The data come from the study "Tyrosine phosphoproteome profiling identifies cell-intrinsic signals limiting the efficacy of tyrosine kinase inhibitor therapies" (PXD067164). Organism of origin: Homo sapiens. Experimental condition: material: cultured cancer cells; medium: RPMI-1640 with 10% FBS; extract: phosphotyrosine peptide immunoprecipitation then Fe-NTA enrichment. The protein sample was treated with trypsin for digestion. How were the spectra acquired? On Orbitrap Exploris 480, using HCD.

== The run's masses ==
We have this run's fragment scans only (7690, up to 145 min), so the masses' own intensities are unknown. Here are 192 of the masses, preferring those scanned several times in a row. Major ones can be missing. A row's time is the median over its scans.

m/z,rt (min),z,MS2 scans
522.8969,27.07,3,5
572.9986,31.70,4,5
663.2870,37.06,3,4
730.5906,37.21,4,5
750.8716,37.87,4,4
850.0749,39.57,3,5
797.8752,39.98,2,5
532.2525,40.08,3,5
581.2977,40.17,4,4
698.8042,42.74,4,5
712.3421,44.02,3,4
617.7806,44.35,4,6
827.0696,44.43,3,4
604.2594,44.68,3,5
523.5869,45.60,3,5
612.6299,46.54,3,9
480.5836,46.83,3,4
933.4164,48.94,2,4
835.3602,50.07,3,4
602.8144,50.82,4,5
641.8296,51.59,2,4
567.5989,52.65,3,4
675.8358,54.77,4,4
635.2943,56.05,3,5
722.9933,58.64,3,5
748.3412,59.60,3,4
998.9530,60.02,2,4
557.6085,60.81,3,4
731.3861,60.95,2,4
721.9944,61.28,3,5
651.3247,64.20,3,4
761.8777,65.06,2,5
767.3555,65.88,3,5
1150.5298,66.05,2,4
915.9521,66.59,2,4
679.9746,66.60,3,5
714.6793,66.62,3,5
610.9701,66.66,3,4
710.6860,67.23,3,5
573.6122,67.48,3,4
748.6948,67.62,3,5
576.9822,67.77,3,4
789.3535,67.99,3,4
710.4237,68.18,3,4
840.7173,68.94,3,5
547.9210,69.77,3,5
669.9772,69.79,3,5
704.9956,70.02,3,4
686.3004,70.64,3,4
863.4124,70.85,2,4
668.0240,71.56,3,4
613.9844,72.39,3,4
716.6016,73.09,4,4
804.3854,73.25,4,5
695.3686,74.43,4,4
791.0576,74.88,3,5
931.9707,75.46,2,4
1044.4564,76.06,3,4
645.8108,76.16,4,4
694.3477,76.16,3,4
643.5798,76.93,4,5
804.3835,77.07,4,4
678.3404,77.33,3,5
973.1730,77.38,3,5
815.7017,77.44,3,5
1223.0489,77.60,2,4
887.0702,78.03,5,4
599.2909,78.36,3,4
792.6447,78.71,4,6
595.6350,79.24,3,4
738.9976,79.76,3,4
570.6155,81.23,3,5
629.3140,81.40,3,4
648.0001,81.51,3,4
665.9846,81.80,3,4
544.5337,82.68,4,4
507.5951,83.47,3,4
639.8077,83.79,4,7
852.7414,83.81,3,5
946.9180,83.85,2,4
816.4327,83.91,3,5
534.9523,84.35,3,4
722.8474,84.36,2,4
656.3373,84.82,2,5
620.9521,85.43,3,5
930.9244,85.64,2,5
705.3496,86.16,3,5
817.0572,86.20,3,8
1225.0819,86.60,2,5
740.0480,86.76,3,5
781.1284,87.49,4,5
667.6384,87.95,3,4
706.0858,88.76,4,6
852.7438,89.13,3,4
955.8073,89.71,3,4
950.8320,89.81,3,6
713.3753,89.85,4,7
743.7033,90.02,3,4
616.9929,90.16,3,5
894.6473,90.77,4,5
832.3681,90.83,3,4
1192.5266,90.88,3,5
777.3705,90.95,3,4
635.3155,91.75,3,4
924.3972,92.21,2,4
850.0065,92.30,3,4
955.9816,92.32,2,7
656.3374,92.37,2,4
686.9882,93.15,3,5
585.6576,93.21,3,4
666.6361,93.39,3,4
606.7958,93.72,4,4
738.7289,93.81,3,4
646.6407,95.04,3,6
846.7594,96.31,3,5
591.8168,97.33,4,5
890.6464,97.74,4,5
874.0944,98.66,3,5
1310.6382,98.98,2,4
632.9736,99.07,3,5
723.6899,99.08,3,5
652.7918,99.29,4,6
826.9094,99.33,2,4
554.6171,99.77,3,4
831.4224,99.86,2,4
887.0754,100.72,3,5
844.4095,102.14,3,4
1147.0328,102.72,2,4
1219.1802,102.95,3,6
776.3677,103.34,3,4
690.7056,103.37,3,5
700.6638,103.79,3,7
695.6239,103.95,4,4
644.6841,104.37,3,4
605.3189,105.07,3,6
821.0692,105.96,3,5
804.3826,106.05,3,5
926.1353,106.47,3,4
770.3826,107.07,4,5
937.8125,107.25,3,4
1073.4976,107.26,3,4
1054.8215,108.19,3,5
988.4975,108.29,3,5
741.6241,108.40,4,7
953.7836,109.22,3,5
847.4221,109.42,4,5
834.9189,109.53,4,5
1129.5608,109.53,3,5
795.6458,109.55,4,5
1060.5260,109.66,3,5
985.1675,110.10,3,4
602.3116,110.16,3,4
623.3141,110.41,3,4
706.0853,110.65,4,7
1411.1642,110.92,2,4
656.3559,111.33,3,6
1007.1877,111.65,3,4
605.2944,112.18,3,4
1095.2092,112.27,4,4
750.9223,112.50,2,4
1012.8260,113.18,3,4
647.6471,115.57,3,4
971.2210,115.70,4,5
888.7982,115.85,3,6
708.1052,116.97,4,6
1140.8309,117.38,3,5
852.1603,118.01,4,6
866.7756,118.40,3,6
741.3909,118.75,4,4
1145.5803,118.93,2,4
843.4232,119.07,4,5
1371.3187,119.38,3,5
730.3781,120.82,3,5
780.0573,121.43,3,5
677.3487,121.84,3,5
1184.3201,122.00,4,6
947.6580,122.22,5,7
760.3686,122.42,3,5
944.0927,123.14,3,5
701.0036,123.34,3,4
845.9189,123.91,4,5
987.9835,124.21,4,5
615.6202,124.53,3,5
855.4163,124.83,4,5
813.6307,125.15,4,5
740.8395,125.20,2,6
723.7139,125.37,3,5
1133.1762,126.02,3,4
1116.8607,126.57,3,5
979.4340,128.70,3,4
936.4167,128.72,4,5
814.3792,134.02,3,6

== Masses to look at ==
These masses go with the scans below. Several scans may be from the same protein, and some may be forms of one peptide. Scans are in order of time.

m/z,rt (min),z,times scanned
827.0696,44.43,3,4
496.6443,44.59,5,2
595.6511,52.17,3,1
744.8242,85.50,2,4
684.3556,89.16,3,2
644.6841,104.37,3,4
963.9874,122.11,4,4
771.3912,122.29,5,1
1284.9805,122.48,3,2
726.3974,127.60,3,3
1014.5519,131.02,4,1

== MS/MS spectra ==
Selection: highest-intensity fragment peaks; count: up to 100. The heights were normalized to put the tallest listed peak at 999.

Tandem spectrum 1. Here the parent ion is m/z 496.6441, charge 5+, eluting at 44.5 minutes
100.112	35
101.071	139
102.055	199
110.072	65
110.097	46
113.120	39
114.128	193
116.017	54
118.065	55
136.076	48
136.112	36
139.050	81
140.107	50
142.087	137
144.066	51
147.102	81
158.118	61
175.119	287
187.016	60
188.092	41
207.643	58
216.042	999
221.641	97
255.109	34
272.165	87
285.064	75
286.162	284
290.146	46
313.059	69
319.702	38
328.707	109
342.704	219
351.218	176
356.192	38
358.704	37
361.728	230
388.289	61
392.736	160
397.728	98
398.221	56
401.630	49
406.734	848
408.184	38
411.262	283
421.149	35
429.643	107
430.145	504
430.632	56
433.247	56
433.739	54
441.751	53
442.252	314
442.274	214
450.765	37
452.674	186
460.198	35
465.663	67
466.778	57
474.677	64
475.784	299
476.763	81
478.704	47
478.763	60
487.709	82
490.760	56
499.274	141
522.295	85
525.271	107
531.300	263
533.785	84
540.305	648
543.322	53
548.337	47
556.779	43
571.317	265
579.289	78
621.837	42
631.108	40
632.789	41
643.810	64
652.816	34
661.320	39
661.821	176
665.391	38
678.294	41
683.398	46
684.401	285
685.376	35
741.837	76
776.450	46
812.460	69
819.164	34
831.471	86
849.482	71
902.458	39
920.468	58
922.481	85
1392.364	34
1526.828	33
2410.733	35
Peak annotations:
175.119,y(1) +R
290.146,y(2) +D
361.728,y(3)(2+) +K[TMTpro]
411.262,y(4)(2+) +V
475.784,y(5)(2+) +E
540.305,y(6)(2+) +E
661.821,y(7)(2+) +Y[Phospho]
741.837,y(8)(2+) +C[Carbamidomethyl]
442.274,b(1) +[TMTpro]-H
221.641,b(1)(2+)
571.317,b(2) +E
286.162,b(2)(2+)
684.401,b(3) +L
342.704,b(3)(2+)
812.460,b(4) +Q
406.734,b(4)(2+)
442.252,b(5)(2+) +A
499.274,b(6)(2+) +N
579.289,b(7)(2+) +C[Carbamidomethyl]
466.778,y(5)-H2O(2+)
531.300,y(6)-H2O(2+)
652.816,y(7)-H2O(2+)
397.728,b(4)-H2O(2+)
398.221,b(4)-NH3(2+)
433.247,b(5)-H2O(2+)
433.739,b(5)-NH3(2+)
490.760,b(6)-NH3(2+)
543.322,a(2)
548.337,internal-K[TMTpro]D
776.450,internal-EVK[TMTpro]D
101.071,immonium Q
102.055,immonium E
110.072,immonium H
136.076,immonium Y
216.042,immonium Y(ph)
Call: [TMTpro]-HELQANC[Carbamidomethyl]Y[Phospho]EEVK[TMTpro]DR
Match confidence: secure, 99%
Protein: Cofilin-1 (CFL1, P23528)

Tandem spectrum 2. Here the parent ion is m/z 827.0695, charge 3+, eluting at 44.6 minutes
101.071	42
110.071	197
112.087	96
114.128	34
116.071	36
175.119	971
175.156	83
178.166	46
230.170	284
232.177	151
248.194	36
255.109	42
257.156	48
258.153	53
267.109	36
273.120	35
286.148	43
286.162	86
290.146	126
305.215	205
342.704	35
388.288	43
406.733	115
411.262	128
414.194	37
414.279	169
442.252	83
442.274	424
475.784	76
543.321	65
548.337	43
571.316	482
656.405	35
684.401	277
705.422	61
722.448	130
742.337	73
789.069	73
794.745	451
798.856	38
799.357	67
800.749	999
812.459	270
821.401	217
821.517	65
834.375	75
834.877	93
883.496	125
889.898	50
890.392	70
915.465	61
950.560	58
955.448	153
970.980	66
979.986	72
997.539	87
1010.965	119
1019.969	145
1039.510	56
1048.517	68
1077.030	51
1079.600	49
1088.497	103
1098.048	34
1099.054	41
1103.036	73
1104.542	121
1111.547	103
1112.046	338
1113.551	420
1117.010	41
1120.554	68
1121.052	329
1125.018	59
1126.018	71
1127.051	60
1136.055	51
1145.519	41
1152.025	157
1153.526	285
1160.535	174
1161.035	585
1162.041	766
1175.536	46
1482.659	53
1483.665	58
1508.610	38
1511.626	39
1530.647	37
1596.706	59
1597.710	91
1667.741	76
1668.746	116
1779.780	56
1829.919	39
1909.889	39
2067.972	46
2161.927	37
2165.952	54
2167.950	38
Same neutral mass as scan 1, in a different charge state and at about the same time. Shared peaks include that scan's b(3)(2+), b(4), b(4)(2+), b(5)(2+), y(1), y(2), y(4)(2+) and y(5)(2+).
Peak annotations:
175.119,y(1) +R
290.146,y(2) +D
722.448,y(3) +K[TMTpro]
821.517,y(4) +V
411.262,y(4)(2+)
950.560,y(5) +E
475.784,y(5)(2+)
1079.600,y(6) +E
1482.659,y(8) +C[Carbamidomethyl]Y[Phospho]
1596.706,y(9) +N
798.856,y(9)(2+)
1667.741,y(10) +A
834.375,y(10)(2+)
442.274,b(1) +[TMTpro]-H
571.316,b(2) +E
286.162,b(2)(2+)
684.401,b(3) +L
342.704,b(3)(2+)
812.459,b(4) +Q
406.733,b(4)(2+)
883.496,b(5) +A
442.252,b(5)(2+)
997.539,b(6) +N
273.120,y(2)-NH3
705.422,y(3)-NH3
889.898,y(11)-NH3(2+)
1511.626,b(9)-H2O
414.279,a(1)
543.321,a(2)
656.405,a(3)
821.401,p-NH3(3+)
101.071,immonium Q
110.071,immonium H
112.087,immonium R-NH3
305.215,intact tag
799.357,y(9)(2+) iso1
834.877,y(10)(2+) iso1
890.392,y(11)-NH3(2+) iso1
1483.665,y(8) iso1
1597.710,y(9) iso1
1668.746,y(10) iso1
Call: [TMTpro]-HELQANC[Carbamidomethyl]Y[Phospho]EEVK[TMTpro]DR
Match confidence: secure, 99%
Protein: Cofilin-1 (CFL1, P23528)

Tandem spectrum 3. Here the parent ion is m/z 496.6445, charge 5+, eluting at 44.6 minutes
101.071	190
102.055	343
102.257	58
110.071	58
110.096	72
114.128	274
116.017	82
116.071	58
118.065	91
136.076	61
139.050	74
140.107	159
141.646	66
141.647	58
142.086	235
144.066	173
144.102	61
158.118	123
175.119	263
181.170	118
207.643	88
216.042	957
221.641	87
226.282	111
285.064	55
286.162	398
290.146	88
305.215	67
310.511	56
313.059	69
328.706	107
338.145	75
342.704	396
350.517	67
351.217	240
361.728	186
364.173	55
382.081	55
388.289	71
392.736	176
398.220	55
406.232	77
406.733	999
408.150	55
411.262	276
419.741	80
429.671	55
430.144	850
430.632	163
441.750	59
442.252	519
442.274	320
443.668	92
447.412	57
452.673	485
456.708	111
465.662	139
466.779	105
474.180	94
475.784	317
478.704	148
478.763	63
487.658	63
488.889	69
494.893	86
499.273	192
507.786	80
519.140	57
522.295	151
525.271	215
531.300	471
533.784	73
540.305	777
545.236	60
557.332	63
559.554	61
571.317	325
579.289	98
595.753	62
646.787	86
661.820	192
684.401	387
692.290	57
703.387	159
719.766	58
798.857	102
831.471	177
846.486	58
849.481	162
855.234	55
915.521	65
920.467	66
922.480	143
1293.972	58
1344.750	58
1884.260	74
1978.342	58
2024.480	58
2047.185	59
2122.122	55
Same neutral mass as scan 2, at another charge and at about the same time. Shared peaks include that scan's b(3)(2+), b(4)(2+), b(5)(2+), y(1), y(2), y(4)(2+), y(5)(2+) and y(9)(2+).
Peak annotations:
175.119,y(1) +R
290.146,y(2) +D
361.728,y(3)(2+) +K[TMTpro]
411.262,y(4)(2+) +V
475.784,y(5)(2+) +E
540.305,y(6)(2+) +E
661.820,y(7)(2+) +Y[Phospho]
494.893,y(8)(3+) +C[Carbamidomethyl]
798.857,y(9)(2+) +N
442.274,b(1) +[TMTpro]-H
221.641,b(1)(2+)
571.317,b(2) +E
286.162,b(2)(2+)
684.401,b(3) +L
342.704,b(3)(2+)
406.733,b(4)(2+) +Q
442.252,b(5)(2+) +A
499.273,b(6)(2+) +N
579.289,b(7)(2+) +C[Carbamidomethyl]
466.779,y(5)-H2O(2+)
531.300,y(6)-H2O(2+)
398.220,b(4)-NH3(2+)
692.290,b(8)-NH3(2+)
474.180,internal-QANC[Carbamidomethyl]
101.071,immonium Q
102.055,immonium E
110.071,immonium H
136.076,immonium Y
216.042,immonium Y(ph)
305.215,intact tag
Call: [TMTpro]-HELQANC[Carbamidomethyl]Y[Phospho]EEVK[TMTpro]DR
Match confidence: secure, 99%
Protein: Cofilin-1 (CFL1, P23528)

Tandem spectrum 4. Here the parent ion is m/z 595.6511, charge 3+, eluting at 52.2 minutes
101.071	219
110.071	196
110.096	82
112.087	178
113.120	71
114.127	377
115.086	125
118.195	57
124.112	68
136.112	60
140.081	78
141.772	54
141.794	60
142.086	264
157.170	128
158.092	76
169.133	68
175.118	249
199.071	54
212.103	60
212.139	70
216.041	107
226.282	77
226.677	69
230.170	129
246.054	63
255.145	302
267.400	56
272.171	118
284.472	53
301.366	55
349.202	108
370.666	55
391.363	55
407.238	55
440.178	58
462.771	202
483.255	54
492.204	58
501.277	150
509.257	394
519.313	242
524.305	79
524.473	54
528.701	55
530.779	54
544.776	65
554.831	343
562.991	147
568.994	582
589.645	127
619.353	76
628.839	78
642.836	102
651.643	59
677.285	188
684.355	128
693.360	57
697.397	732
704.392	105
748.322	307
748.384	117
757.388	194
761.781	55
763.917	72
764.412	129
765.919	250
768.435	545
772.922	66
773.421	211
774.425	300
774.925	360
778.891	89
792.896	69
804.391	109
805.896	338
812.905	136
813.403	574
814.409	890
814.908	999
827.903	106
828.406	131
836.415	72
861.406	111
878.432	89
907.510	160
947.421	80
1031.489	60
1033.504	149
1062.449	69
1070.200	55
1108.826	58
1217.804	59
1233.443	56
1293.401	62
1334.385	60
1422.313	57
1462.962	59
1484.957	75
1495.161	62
Peak annotations:
175.118,y(1) +R
272.171,y(2) +P
501.277,y(4) +TQ
697.397,y(6) +PV
349.202,y(6)(2+)
768.435,y(7) +A
462.771,y(8)(2+) +R
519.313,y(9)(2+) +L
554.831,y(10)(2+) +A
619.353,y(11)(2+) +E
677.285,b(2) +[TMTpro]-Y[Phospho]E
748.322,b(3) +A
861.406,b(4) +L
509.257,b(5)(2+) +R
544.776,b(6)(2+) +A
642.836,b(8)(2+) +PV
693.360,b(9)(2+) +T
757.388,b(10)(2+) +Q
158.092,y(1)-NH3
255.145,y(2)-NH3
907.510,y(8)-NH3
684.355,b(9)-H2O(2+)
748.384,b(10)-H2O(2+)
562.991,p-H3PO4(3+)
589.645,p-H2O(3+)
101.071,immonium Q
112.087,immonium R-NH3
216.041,immonium Y(ph)
Call: [TMTpro]-Y[Phospho]EALRAPVTQPR
Match confidence: secure, 99%
Protein: EH domain-binding protein 1-like protein 1 (EHBP1L1, Q8N3D4)

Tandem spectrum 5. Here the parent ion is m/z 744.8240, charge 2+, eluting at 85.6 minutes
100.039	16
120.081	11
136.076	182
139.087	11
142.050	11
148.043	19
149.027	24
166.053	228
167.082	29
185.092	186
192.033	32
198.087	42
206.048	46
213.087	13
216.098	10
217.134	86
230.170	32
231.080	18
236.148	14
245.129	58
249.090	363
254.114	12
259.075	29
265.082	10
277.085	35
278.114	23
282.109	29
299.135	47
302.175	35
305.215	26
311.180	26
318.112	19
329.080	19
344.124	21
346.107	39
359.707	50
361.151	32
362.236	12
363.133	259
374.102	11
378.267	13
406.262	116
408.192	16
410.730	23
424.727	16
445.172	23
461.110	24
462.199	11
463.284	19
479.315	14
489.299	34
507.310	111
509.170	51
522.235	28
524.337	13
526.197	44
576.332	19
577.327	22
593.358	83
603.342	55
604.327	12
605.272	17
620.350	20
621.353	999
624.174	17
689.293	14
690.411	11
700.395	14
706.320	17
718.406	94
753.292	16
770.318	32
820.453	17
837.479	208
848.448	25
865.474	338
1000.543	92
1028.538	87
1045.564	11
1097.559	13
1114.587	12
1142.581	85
Peak annotations:
166.053,y(1) +M[Oxidation]
461.110,y(3) +NT[Phospho]
624.174,y(4) +Y
406.262,b(1) +[TMTpro]-T
507.310,b(2) +T
621.353,b(3) +N
718.406,b(4) +P
865.474,b(5) +F
1028.538,b(6) +Y
1142.581,b(7) +N
148.043,y(1)-H2O
249.090,y(2)-H3PO4
363.133,y(3)-H3PO4
526.197,y(4)-H3PO4
770.318,y(6)-H3PO4
489.299,b(2)-H2O
603.342,b(3)-H2O
604.327,b(3)-NH3
700.395,b(4)-H2O
848.448,b(5)-NH3
378.267,a(1)
479.315,a(2)
593.358,a(3)
690.411,a(4)
837.479,a(5)
1000.543,a(6)
1114.587,a(7)
198.087,internal-TN-H2O
216.098,internal-TN
217.134,internal-PF-CO
245.129,internal-PF
278.114,internal-YN
408.192,internal-PFY
522.235,internal-NPFY
120.081,immonium F
136.076,immonium Y
305.215,intact tag
Call: [TMTpro]-TTNPFYNT[Phospho]M[Oxidation]
Match confidence: secure, 99%
Protein: Protein phosphatase Slingshot homolog 2 (SSH2, Q76I76)

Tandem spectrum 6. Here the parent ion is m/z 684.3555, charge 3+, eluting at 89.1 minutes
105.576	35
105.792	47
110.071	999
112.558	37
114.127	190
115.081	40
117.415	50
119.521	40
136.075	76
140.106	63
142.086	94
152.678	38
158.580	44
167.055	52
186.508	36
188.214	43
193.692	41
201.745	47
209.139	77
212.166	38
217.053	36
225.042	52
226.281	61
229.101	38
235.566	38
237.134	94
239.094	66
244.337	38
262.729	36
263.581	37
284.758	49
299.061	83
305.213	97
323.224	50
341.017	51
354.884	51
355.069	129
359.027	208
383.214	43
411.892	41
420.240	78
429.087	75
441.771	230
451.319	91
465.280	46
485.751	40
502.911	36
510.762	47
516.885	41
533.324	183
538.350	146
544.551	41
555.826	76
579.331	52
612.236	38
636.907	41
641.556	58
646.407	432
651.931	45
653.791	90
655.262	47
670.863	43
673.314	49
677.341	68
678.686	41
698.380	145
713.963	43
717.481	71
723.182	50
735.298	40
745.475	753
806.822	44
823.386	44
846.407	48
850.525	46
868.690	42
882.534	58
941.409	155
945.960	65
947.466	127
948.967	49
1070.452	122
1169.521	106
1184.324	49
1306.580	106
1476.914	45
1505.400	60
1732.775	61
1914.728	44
Peak annotations:
451.319,y(1) +K[TMTpro]
538.350,y(2) +S
698.380,y(3) +C[Carbamidomethyl]
941.409,y(4) +Y[Phospho]
1070.452,y(5) +E
1169.521,y(6) +V
1306.580,y(7) +H
653.791,y(7)(2+)
420.240,b(1) +[TMTpro]-D
533.324,b(2) +L
646.407,b(3) +L
745.475,b(4) +V
882.534,b(5) +H
441.771,b(5)(2+)
555.826,b(7)(2+) +VE
677.341,b(8)(2+) +Y[Phospho]
717.481,a(4)
209.139,internal-VH-CO
237.134,internal-VH
110.071,immonium H
136.075,immonium Y
305.213,intact tag
Call: [TMTpro]-DLLVHVEY[Phospho]C[Carbamidomethyl]SK[TMTpro]
Match confidence: secure, 99%
Protein: Centrosomal protein of 55 kDa (CEP55, Q53EZ4)

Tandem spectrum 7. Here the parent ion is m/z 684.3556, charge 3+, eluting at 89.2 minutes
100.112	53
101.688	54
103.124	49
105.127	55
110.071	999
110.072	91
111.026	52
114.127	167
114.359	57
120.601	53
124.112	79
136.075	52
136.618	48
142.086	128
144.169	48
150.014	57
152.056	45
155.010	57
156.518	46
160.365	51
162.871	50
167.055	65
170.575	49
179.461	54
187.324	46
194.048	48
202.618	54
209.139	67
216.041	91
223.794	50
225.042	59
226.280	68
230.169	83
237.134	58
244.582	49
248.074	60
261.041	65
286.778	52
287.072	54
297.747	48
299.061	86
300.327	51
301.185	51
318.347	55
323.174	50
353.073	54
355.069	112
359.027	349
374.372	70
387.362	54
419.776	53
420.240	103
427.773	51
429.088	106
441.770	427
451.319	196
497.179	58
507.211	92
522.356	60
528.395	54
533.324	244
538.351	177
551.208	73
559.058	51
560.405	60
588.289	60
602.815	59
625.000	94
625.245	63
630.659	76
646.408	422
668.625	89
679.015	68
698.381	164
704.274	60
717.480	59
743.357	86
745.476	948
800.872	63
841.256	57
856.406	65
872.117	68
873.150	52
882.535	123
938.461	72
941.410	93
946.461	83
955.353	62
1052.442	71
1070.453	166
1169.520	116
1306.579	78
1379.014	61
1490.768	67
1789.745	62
Same precursor as scan 6 and at about the same time. Shared peaks include scan 6's b(5)(2+), y(1), y(2), y(3), y(4), y(5), y(6) and y(7).
Peak annotations:
451.319,y(1) +K[TMTpro]
538.351,y(2) +S
698.381,y(3) +C[Carbamidomethyl]
941.410,y(4) +Y[Phospho]
1070.453,y(5) +E
1169.520,y(6) +V
1306.579,y(7) +H
420.240,b(1) +[TMTpro]-D
533.324,b(2) +L
646.408,b(3) +L
745.476,b(4) +V
882.535,b(5) +H
441.770,b(5)(2+)
800.872,b(10)(2+)
1052.442,y(5)-H2O
717.480,a(4)
209.139,internal-VH-CO
237.134,internal-VH
110.071,immonium H
136.075,immonium Y
216.041,immonium Y(ph)
Call: [TMTpro]-DLLVHVEY[Phospho]C[Carbamidomethyl]SK[TMTpro]
Match confidence: secure, 99%
Protein: Centrosomal protein of 55 kDa (CEP55, Q53EZ4)

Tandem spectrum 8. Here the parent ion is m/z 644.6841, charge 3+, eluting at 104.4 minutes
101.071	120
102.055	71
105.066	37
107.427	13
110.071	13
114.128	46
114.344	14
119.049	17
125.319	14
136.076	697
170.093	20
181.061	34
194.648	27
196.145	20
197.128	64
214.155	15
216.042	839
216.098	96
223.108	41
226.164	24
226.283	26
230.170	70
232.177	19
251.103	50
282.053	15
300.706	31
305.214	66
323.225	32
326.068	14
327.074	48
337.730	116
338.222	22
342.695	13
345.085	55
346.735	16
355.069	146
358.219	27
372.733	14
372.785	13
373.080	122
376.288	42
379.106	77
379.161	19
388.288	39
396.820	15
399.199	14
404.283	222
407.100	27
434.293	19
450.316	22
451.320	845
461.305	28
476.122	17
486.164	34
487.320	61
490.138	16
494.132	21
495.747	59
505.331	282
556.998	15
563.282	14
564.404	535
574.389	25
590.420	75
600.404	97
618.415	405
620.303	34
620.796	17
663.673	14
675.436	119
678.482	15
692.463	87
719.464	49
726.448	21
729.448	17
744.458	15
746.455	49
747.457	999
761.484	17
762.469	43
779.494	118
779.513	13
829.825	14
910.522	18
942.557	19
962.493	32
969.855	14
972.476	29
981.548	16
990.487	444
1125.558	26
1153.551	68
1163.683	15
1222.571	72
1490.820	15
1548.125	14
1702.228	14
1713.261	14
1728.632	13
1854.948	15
Peak annotations:
451.320,y(1) +K[TMTpro]
226.164,y(1)(2+)
564.404,y(2) +L
692.463,y(3) +Q
346.735,y(3)(2+)
779.494,y(4) +S
942.557,y(5) +Y
404.283,b(1) +[TMTpro]-V
505.331,b(2) +T
618.415,b(3) +I
747.457,b(4) +E
990.487,b(5) +Y[Phospho]
1153.551,b(6) +Y
434.293,y(1)-NH3
675.436,y(3)-NH3
338.222,y(3)-NH3(2+)
761.484,y(4)-H2O
762.469,y(4)-NH3
487.320,b(2)-H2O
600.404,b(3)-H2O
729.448,b(4)-H2O
972.476,b(5)-H2O
1222.571,b(7)-H2O
376.288,a(1)
590.420,a(3)
719.464,a(4)
962.493,a(5)
1125.558,a(6)
216.098,internal-SQ
223.108,internal-YS-CO
251.103,internal-YS
345.085,internal-EY[Phospho]-CO
355.069,internal-EY[Phospho]-H2O
373.080,internal-EY[Phospho]
379.106,internal-Y[Phospho]Y-CO
379.161,internal-YSQ
407.100,internal-Y[Phospho]Y
476.122,internal-Y[Phospho]YS-H2O
486.164,internal-IEY[Phospho]
494.132,internal-Y[Phospho]YS
101.071,immonium Q
102.055,immonium E
136.076,immonium Y
216.042,immonium Y(ph)
305.214,intact tag
Call: [TMTpro]-VTIEY[Phospho]YSQLK[TMTpro]
Match confidence: secure, 99%
Protein: 4-trimethylaminobutyraldehyde dehydrogenase (ALDH9A1, P49189)

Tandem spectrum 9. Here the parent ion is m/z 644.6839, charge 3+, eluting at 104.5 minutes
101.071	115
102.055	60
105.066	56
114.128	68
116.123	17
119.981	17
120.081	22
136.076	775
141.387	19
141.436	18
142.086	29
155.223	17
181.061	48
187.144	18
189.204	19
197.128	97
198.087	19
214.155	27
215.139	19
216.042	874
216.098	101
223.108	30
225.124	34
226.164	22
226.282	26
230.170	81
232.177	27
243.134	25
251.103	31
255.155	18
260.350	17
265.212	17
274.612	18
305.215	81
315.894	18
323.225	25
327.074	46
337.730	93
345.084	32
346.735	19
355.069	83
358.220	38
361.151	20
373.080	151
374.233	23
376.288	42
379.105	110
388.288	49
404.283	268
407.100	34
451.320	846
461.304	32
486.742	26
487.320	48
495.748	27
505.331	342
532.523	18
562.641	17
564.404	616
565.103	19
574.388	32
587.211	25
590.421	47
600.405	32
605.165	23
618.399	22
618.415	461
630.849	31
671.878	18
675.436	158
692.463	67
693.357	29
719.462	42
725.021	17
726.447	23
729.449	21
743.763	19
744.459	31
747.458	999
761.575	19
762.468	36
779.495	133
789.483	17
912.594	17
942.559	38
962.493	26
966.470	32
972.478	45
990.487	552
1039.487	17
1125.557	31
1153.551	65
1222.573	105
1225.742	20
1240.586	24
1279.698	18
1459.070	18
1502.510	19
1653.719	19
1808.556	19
The same precursor as scan 8 and at about the same time. The peaks in common include scan 8's b(6), y(1), y(1)(2+), y(2), y(3), y(3)(2+), y(4) and y(5).
Peak annotations:
451.320,y(1) +K[TMTpro]
226.164,y(1)(2+)
564.404,y(2) +L
692.463,y(3) +Q
346.735,y(3)(2+)
779.495,y(4) +S
942.559,y(5) +Y
404.283,b(1) +[TMTpro]-V
505.331,b(2) +T
618.415,b(3) +I
747.458,b(4) +E
990.487,b(5) +Y[Phospho]
1153.551,b(6) +Y
1240.586,b(7) +S
675.436,y(3)-NH3
762.468,y(4)-NH3
487.320,b(2)-H2O
600.405,b(3)-H2O
729.449,b(4)-H2O
972.478,b(5)-H2O
1222.573,b(7)-H2O
376.288,a(1)
590.421,a(3)
719.462,a(4)
962.493,a(5)
1125.557,a(6)
187.144,internal-TI-CO
197.128,internal-TI-H2O
198.087,internal-SQ-H2O
215.139,internal-TI
216.098,internal-SQ
223.108,internal-YS-CO
225.124,internal-IE-H2O
243.134,internal-IE
251.103,internal-YS
345.084,internal-EY[Phospho]-CO
355.069,internal-EY[Phospho]-H2O
373.080,internal-EY[Phospho]
379.105,internal-Y[Phospho]Y-CO
407.100,internal-Y[Phospho]Y
587.211,internal-TIEY[Phospho]
101.071,immonium Q
102.055,immonium E
136.076,immonium Y
216.042,immonium Y(ph)
305.215,intact tag
Call: [TMTpro]-VTIEY[Phospho]YSQLK[TMTpro]
Match confidence: secure, 99%
Protein: 4-trimethylaminobutyraldehyde dehydrogenase (ALDH9A1, P49189)

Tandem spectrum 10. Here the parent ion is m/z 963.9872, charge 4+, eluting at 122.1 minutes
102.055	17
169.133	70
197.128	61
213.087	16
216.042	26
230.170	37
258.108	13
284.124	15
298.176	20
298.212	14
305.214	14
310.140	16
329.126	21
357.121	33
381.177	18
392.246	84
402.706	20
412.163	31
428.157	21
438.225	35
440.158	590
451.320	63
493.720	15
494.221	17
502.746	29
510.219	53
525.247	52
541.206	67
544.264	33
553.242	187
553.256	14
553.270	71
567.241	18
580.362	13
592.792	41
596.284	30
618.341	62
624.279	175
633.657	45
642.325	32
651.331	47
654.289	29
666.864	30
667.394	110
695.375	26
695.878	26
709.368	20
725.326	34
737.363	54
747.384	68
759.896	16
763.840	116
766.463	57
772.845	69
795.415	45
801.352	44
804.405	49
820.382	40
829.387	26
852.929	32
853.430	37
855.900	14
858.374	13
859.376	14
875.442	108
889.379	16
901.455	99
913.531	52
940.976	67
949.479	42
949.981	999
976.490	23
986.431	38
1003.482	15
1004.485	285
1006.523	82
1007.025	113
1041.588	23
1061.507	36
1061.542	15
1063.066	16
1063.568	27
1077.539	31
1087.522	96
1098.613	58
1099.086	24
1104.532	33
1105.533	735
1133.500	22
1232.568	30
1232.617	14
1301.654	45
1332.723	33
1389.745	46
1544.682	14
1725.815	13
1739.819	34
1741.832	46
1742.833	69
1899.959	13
Peak annotations:
451.320,y(1) +K[TMTpro]
580.362,y(2) +E
667.394,y(3) +S
766.463,y(4) +V
913.531,y(5) +F
1041.588,y(6) +Q
1098.613,y(7) +G
1332.723,y(9) +PH
666.864,y(9)(2+)
1389.745,y(10) +G
695.375,y(10)(2+)
759.896,y(11)(2+) +E
795.415,y(12)(2+) +A
852.929,y(13)(2+) +D
901.455,y(14)(2+) +P
949.981,y(15)(2+) +P
633.657,y(15)(3+)
1006.523,y(16)(2+) +L
1063.066,y(17)(2+) +L
392.246,b(1) +[TMTpro]-S
618.341,b(3) +PE
747.384,b(4) +E
804.405,b(5) +G
875.442,b(6) +A
1004.485,b(7) +E
1105.533,b(8) +T
1301.654,b(10) +PV
1544.682,b(11) +Y[Phospho]
940.976,y(15)-H2O(2+)
1087.522,b(8)-H2O
976.490,a(7)
1077.539,a(8)
169.133,internal-PV-CO
197.128,internal-PV
213.087,internal-PD
258.108,internal-EGA
284.124,internal-PDA
298.176,internal-TPV
298.212,internal-LAL
310.140,internal-PPD
329.126,internal-Y[Phospho]L-CO
357.121,internal-Y[Phospho]L
381.177,internal-PPDA
428.157,internal-Y[Phospho]LA
440.158,internal-PVY[Phospho]
510.219,internal-PPDAE
541.206,internal-TPVY[Phospho]
553.242,internal-PVY[Phospho]L
567.241,internal-PPDAEG
624.279,internal-PVY[Phospho]LA
737.363,internal-PVY[Phospho]LAL
102.055,immonium E
216.042,immonium Y(ph)
305.214,intact tag
695.878,y(10)(2+) iso1
853.430,y(13)(2+) iso1
1007.025,y(16)(2+) iso1
1063.568,y(17)(2+) iso1
Call: [TMTpro]-SPEEGAETPVY[Phospho]LALLPPDAEGPHGQFVSEK[TMTpro]
Match confidence: secure, 99%
Protein: Carbonyl reductase [NADPH] 1 (CBR1, P16152)

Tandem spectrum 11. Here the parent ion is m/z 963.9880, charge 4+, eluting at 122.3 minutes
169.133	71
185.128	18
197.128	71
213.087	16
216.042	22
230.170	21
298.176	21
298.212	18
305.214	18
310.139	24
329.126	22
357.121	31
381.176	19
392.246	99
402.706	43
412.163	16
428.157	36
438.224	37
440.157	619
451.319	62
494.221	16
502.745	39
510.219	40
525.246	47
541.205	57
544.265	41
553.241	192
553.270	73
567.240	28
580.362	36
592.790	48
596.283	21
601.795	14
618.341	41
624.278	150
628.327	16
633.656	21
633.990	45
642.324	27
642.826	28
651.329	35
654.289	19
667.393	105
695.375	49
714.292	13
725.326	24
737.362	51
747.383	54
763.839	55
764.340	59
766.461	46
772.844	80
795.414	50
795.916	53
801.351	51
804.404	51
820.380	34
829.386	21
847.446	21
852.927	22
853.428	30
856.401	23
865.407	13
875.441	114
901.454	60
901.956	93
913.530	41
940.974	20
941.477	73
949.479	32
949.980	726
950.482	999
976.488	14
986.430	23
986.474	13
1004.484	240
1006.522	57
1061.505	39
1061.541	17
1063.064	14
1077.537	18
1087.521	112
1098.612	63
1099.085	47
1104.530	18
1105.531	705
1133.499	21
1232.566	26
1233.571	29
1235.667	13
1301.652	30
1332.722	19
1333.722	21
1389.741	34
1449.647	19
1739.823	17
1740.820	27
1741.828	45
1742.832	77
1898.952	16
The same precursor as scan 10 and at about the same time. Recurring here: scan 10's y(10)(2+), y(12)(2+), y(13)(2+), y(14)(2+), y(15)(2+), y(15)(3+), y(16)(2+) and y(17)(2+).
Peak annotations:
451.319,y(1) +K[TMTpro]
580.362,y(2) +E
667.393,y(3) +S
766.461,y(4) +V
913.530,y(5) +F
1098.612,y(7) +GQ
1235.667,y(8) +H
1332.722,y(9) +P
1389.741,y(10) +G
695.375,y(10)(2+)
795.414,y(12)(2+) +AE
852.927,y(13)(2+) +D
901.454,y(14)(2+) +P
1898.952,y(15) +P
949.980,y(15)(2+)
633.656,y(15)(3+)
1006.522,y(16)(2+) +L
1063.064,y(17)(2+) +L
950.482,y(23)(3+)
392.246,b(1) +[TMTpro]-S
618.341,b(3) +PE
747.383,b(4) +E
804.404,b(5) +G
875.441,b(6) +A
1004.484,b(7) +E
1105.531,b(8) +T
1301.652,b(10) +PV
940.974,y(15)-H2O(2+)
986.474,b(7)-H2O
1087.521,b(8)-H2O
847.446,a(6)
976.488,a(7)
1077.537,a(8)
169.133,internal-PV-CO
185.128,internal-LA
197.128,internal-PV
213.087,internal-PD
298.176,internal-TPV
298.212,internal-LAL
310.139,internal-PPD
329.126,internal-Y[Phospho]L-CO
357.121,internal-Y[Phospho]L
381.176,internal-PPDA
428.157,internal-Y[Phospho]LA
440.157,internal-PVY[Phospho]
510.219,internal-PPDAE
541.205,internal-TPVY[Phospho]
553.241,internal-PVY[Phospho]L
567.240,internal-PPDAEG
624.278,internal-PVY[Phospho]LA
737.362,internal-PVY[Phospho]LAL
216.042,immonium Y(ph)
305.214,intact tag
633.990,y(15)(3+) iso1
795.916,y(12)(2+) iso1
853.428,y(13)(2+) iso1
901.956,y(14)(2+) iso1
1333.722,y(9) iso1
Call: [TMTpro]-SPEEGAETPVY[Phospho]LALLPPDAEGPHGQFVSEK[TMTpro]
Match confidence: secure, 99%
Protein: Carbonyl reductase [NADPH] 1 (CBR1, P16152)

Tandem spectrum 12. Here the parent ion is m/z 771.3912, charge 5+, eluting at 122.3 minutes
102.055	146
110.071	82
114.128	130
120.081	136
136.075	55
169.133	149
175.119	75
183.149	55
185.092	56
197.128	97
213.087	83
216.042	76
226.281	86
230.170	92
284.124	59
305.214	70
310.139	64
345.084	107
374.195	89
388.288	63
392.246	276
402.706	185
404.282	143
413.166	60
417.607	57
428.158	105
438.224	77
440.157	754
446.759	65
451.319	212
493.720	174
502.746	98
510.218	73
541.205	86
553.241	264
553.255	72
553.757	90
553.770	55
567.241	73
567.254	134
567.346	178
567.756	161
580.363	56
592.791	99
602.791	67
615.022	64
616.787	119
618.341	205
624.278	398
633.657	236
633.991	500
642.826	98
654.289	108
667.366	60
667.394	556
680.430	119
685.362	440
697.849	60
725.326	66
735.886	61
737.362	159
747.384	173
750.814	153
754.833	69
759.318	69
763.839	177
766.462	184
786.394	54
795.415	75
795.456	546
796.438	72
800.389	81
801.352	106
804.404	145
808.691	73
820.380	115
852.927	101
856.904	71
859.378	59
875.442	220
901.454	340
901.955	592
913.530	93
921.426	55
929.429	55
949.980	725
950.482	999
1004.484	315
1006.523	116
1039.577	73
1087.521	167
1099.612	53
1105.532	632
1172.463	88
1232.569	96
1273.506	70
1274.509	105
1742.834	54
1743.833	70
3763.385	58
The same neutral mass as scan 10, at another charge and at about the same time. Recurring here: scan 10's y(4), y(5), y(12)(2+), y(13)(2+), y(14)(2+), y(15)(2+), y(15)(3+) and y(16)(2+).
Peak annotations:
451.319,y(1) +K[TMTpro]
580.363,y(2) +E
667.394,y(3) +S
766.462,y(4) +V
913.530,y(5) +F
795.415,y(12)(2+)
852.927,y(13)(2+) +D
901.454,y(14)(2+) +P
949.980,y(15)(2+) +P
633.657,y(15)(3+)
1006.523,y(16)(2+) +L
950.482,y(23)(3+)
392.246,b(1) +[TMTpro]-S
618.341,b(3) +PE
747.384,b(4) +E
804.404,b(5) +G
875.442,b(6) +A
1004.484,b(7) +E
1105.532,b(8) +T
786.394,b(5)-H2O
1087.521,b(8)-H2O
284.124,internal-PDA
310.139,internal-PPD
413.166,internal-PEEG
428.158,internal-Y[Phospho]LA
440.157,internal-PVY[Phospho]
510.218,internal-PPDAE
541.205,internal-TPVY[Phospho]
553.241,internal-PVY[Phospho]L
567.241,internal-PPDAEG
624.278,internal-PVY[Phospho]LA
737.362,internal-PVY[Phospho]LAL
102.055,immonium E
110.071,immonium H
120.081,immonium F
136.075,immonium Y
216.042,immonium Y(ph)
305.214,intact tag
633.991,y(15)(3+) iso1
901.955,y(14)(2+) iso1
Call: [TMTpro]-SPEEGAETPVY[Phospho]LALLPPDAEGPHGQFVSEK[TMTpro]
Match confidence: probable, 95%
Protein: Carbonyl reductase [NADPH] 1 (CBR1, P16152)

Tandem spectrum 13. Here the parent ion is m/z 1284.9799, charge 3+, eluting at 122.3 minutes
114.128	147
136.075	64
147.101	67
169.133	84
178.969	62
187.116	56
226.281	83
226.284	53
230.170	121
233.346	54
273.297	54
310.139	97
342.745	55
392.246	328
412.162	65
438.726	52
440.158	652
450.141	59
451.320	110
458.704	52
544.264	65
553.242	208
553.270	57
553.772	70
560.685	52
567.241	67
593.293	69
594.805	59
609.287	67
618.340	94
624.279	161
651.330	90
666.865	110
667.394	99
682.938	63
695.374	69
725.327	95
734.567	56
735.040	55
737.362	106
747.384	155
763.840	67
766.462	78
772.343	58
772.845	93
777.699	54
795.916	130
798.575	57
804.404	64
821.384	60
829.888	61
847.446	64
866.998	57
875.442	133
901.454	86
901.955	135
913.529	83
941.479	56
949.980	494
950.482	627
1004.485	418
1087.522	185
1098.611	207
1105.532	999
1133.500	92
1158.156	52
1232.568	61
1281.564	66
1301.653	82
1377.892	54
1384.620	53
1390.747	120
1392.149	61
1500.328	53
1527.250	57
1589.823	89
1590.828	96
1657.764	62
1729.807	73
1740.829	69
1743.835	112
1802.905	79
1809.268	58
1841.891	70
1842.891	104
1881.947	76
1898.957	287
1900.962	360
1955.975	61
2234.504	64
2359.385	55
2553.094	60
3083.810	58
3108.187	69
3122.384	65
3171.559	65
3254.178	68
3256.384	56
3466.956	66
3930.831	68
Same neutral mass as scan 12, in a different charge state and at about the same time. The peaks in common include that scan's b(7), b(8), y(1), y(3), y(4), y(5), y(14)(2+) and y(15)(2+).
Peak annotations:
451.320,y(1) +K[TMTpro]
667.394,y(3) +SE
766.462,y(4) +V
913.529,y(5) +F
1098.611,y(7) +GQ
666.865,y(9)(2+) +PH
695.374,y(10)(2+) +G
1589.823,y(12) +AE
901.454,y(14)(2+) +PD
1898.957,y(15) +P
949.980,y(15)(2+)
392.246,b(1) +[TMTpro]-S
618.340,b(3) +PE
747.384,b(4) +E
804.404,b(5) +G
875.442,b(6) +A
1004.485,b(7) +E
1105.532,b(8) +T
1301.653,b(10) +PV
1657.764,b(12) +Y[Phospho]L
1841.891,b(14) +AL
1087.522,b(8)-H2O
847.446,a(6)
310.139,internal-PPD
440.158,internal-PVY[Phospho]
553.242,internal-PVY[Phospho]L
567.241,internal-PPDAEG
624.279,internal-PVY[Phospho]LA
737.362,internal-PVY[Phospho]LAL
136.075,immonium Y
901.955,y(14)(2+) iso1
950.482,y(15)(2+) iso1
1590.828,y(12) iso1
1842.891,b(14) iso1
Call: [TMTpro]-SPEEGAETPVY[Phospho]LALLPPDAEGPHGQFVSEK[TMTpro]
Match confidence: secure, 99%
Protein: Carbonyl reductase [NADPH] 1 (CBR1, P16152)

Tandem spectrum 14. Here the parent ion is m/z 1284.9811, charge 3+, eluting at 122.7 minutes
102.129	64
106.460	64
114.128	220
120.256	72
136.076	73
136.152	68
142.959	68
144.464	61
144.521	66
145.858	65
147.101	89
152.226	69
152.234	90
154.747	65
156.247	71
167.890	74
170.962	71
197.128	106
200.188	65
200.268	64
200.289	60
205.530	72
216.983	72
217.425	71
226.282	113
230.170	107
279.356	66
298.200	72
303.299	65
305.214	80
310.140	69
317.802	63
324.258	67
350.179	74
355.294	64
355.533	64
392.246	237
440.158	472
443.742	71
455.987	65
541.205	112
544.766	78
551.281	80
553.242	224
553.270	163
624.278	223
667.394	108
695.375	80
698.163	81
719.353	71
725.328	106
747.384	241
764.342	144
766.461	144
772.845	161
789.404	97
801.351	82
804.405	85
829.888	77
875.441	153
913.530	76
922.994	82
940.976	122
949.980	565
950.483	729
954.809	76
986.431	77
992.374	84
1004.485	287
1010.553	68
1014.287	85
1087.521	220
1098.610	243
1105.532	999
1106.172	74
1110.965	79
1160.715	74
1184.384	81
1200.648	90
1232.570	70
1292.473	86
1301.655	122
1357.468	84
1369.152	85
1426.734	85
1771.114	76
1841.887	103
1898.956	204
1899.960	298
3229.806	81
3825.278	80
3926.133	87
The same neutral mass as scan 11, at another charge and at about the same time. Recurring here: that scan's b(10), y(3), y(4), y(5), y(7), y(10)(2+), y(15) and y(15)(2+).
Peak annotations:
667.394,y(3) +SEK[TMTpro]
766.461,y(4) +V
913.530,y(5) +F
1098.610,y(7) +GQ
695.375,y(10)(2+) +GPH
1898.956,y(15)
949.980,y(15)(2+)
392.246,b(1) +[TMTpro]-S
747.384,b(4) +PEE
804.405,b(5) +G
875.441,b(6) +A
1004.485,b(7) +E
1105.532,b(8) +T
1301.655,b(10) +PV
1841.887,b(14)
940.976,y(15)-H2O(2+)
1087.521,b(8)-H2O
1369.152,b(23)-H2O(2+)
310.140,internal-PPD
440.158,internal-PVY[Phospho]
541.205,internal-TPVY[Phospho]
553.242,internal-PVY[Phospho]L
624.278,internal-PVY[Phospho]LA
136.076,immonium Y
305.214,intact tag
950.483,y(15)(2+) iso1
1899.960,y(15) iso1
Call: [TMTpro]-SPEEGAETPVY[Phospho]LALLPPDAEGPHGQFVSEK[TMTpro]
Match confidence: probable, 90%
Protein: Carbonyl reductase [NADPH] 1 (CBR1, P16152)

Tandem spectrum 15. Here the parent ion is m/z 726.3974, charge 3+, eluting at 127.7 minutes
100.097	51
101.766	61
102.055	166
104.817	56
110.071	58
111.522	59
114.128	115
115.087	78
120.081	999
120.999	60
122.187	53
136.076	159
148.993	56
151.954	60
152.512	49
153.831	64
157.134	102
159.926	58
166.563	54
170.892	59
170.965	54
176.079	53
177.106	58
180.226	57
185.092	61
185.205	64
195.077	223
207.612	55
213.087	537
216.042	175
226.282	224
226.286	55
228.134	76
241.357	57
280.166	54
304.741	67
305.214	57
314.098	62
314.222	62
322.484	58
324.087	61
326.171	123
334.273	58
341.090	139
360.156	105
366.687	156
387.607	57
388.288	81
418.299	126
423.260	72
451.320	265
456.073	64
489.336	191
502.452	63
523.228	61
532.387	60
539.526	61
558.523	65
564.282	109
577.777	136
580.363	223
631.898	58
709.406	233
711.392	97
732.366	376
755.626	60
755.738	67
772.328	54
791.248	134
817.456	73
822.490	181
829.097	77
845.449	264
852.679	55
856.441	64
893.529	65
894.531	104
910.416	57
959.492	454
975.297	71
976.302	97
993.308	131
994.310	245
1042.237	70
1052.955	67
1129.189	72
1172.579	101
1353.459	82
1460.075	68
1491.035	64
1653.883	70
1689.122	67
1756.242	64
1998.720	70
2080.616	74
Peak annotations:
451.320,y(1) +K[TMTpro]
580.363,y(2) +E
709.406,y(3) +E
822.490,y(4) +L
893.529,y(5) +A
418.299,b(1) +[TMTpro]-L
489.336,b(2) +A
732.366,b(3) +Y[Phospho]
845.449,b(4) +I
959.492,b(5) +N
817.456,a(4)
326.171,internal-PDL
102.055,immonium E
136.076,immonium Y
216.042,immonium Y(ph)
305.214,intact tag
Call: [TMTpro]-LAY[Phospho]INPDLALEEK[TMTpro]
Match confidence: secure, 99%
Protein: Stress-induced-phosphoprotein 1 (STIP1, P31948)

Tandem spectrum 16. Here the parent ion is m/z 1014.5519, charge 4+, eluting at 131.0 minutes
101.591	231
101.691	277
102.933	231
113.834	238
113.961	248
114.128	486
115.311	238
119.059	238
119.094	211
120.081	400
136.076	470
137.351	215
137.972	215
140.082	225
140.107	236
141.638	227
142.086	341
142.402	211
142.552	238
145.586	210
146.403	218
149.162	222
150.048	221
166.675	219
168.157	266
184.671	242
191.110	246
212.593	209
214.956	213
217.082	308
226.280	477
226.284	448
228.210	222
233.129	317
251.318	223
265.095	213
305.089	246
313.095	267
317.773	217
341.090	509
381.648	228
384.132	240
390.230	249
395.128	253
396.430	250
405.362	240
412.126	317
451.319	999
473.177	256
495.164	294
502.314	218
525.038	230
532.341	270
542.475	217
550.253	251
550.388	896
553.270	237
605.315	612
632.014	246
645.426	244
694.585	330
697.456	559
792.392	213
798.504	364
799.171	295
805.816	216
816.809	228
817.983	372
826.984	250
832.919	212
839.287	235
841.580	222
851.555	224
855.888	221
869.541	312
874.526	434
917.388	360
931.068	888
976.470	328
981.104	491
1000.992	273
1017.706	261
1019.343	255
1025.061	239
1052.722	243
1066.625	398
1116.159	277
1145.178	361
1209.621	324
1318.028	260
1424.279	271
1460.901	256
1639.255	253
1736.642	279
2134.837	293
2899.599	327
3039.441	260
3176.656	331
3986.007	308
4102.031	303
Peak annotations:
451.319,y(1) +K[TMTpro]
550.388,y(2) +V
697.456,y(3) +F
798.504,y(4) +T
869.541,y(5) +A
1209.621,y(7) +PY[Phospho]
605.315,y(7)(2+)
532.341,b(2) +[TMTpro]-NI
645.426,b(3) +I
817.983,b(9)(2+)
874.526,b(10)(2+) +I
931.068,b(11)(2+) +L
1066.625,b(14)(2+) +VGD
1116.159,b(15)(2+) +V
412.126,internal-PY[Phospho]A
120.081,immonium F
136.076,immonium Y
Call: [TMTpro]-NIILEEGK[TMTpro]EILVGDVGQTVDDPY[Phospho]ATFVK[TMTpro]
Match confidence: probable, 90%
Protein: Cofilin-1 (CFL1, P23528)

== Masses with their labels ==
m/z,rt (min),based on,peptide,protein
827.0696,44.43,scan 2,[TMTpro]-HELQANC[Carbamidomethyl]Y[Phospho]EEVK[TMTpro]DR,CFL1
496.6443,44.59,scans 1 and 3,[TMTpro]-HELQANC[Carbamidomethyl]Y[Phospho]EEVK[TMTpro]DR,CFL1
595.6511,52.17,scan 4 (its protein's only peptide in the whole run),[TMTpro]-Y[Phospho]EALRAPVTQPR,EHBP1L1 (rests on one peptide)
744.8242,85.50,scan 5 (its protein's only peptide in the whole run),[TMTpro]-TTNPFYNT[Phospho]M[Oxidation],SSH2 (rests on one peptide)
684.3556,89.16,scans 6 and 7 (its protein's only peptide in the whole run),[TMTpro]-DLLVHVEY[Phospho]C[Carbamidomethyl]SK[TMTpro],CEP55 (rests on one peptide)
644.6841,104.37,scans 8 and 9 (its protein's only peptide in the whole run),[TMTpro]-VTIEY[Phospho]YSQLK[TMTpro],ALDH9A1 (rests on one peptide)
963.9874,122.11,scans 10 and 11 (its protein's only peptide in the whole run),[TMTpro]-SPEEGAETPVY[Phospho]LALLPPDAEGPHGQFVSEK[TMTpro],CBR1 (rests on one peptide)
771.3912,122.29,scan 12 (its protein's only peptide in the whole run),[TMTpro]-SPEEGAETPVY[Phospho]LALLPPDAEGPHGQFVSEK[TMTpro],CBR1 (rests on one peptide)
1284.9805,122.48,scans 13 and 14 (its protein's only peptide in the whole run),[TMTpro]-SPEEGAETPVY[Phospho]LALLPPDAEGPHGQFVSEK[TMTpro],CBR1 (rests on one peptide)
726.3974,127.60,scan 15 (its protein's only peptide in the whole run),[TMTpro]-LAY[Phospho]INPDLALEEK[TMTpro],STIP1 (rests on one peptide)
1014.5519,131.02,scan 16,[TMTpro]-NIILEEGK[TMTpro]EILVGDVGQTVDDPY[Phospho]ATFVK[TMTpro],CFL1

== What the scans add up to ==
- Scans 1, 2, 3 and 16: 2 peptides of Cofilin-1 (CFL1, P23528). These scans cover residues 46-73 and 133-146 of its 166 residues.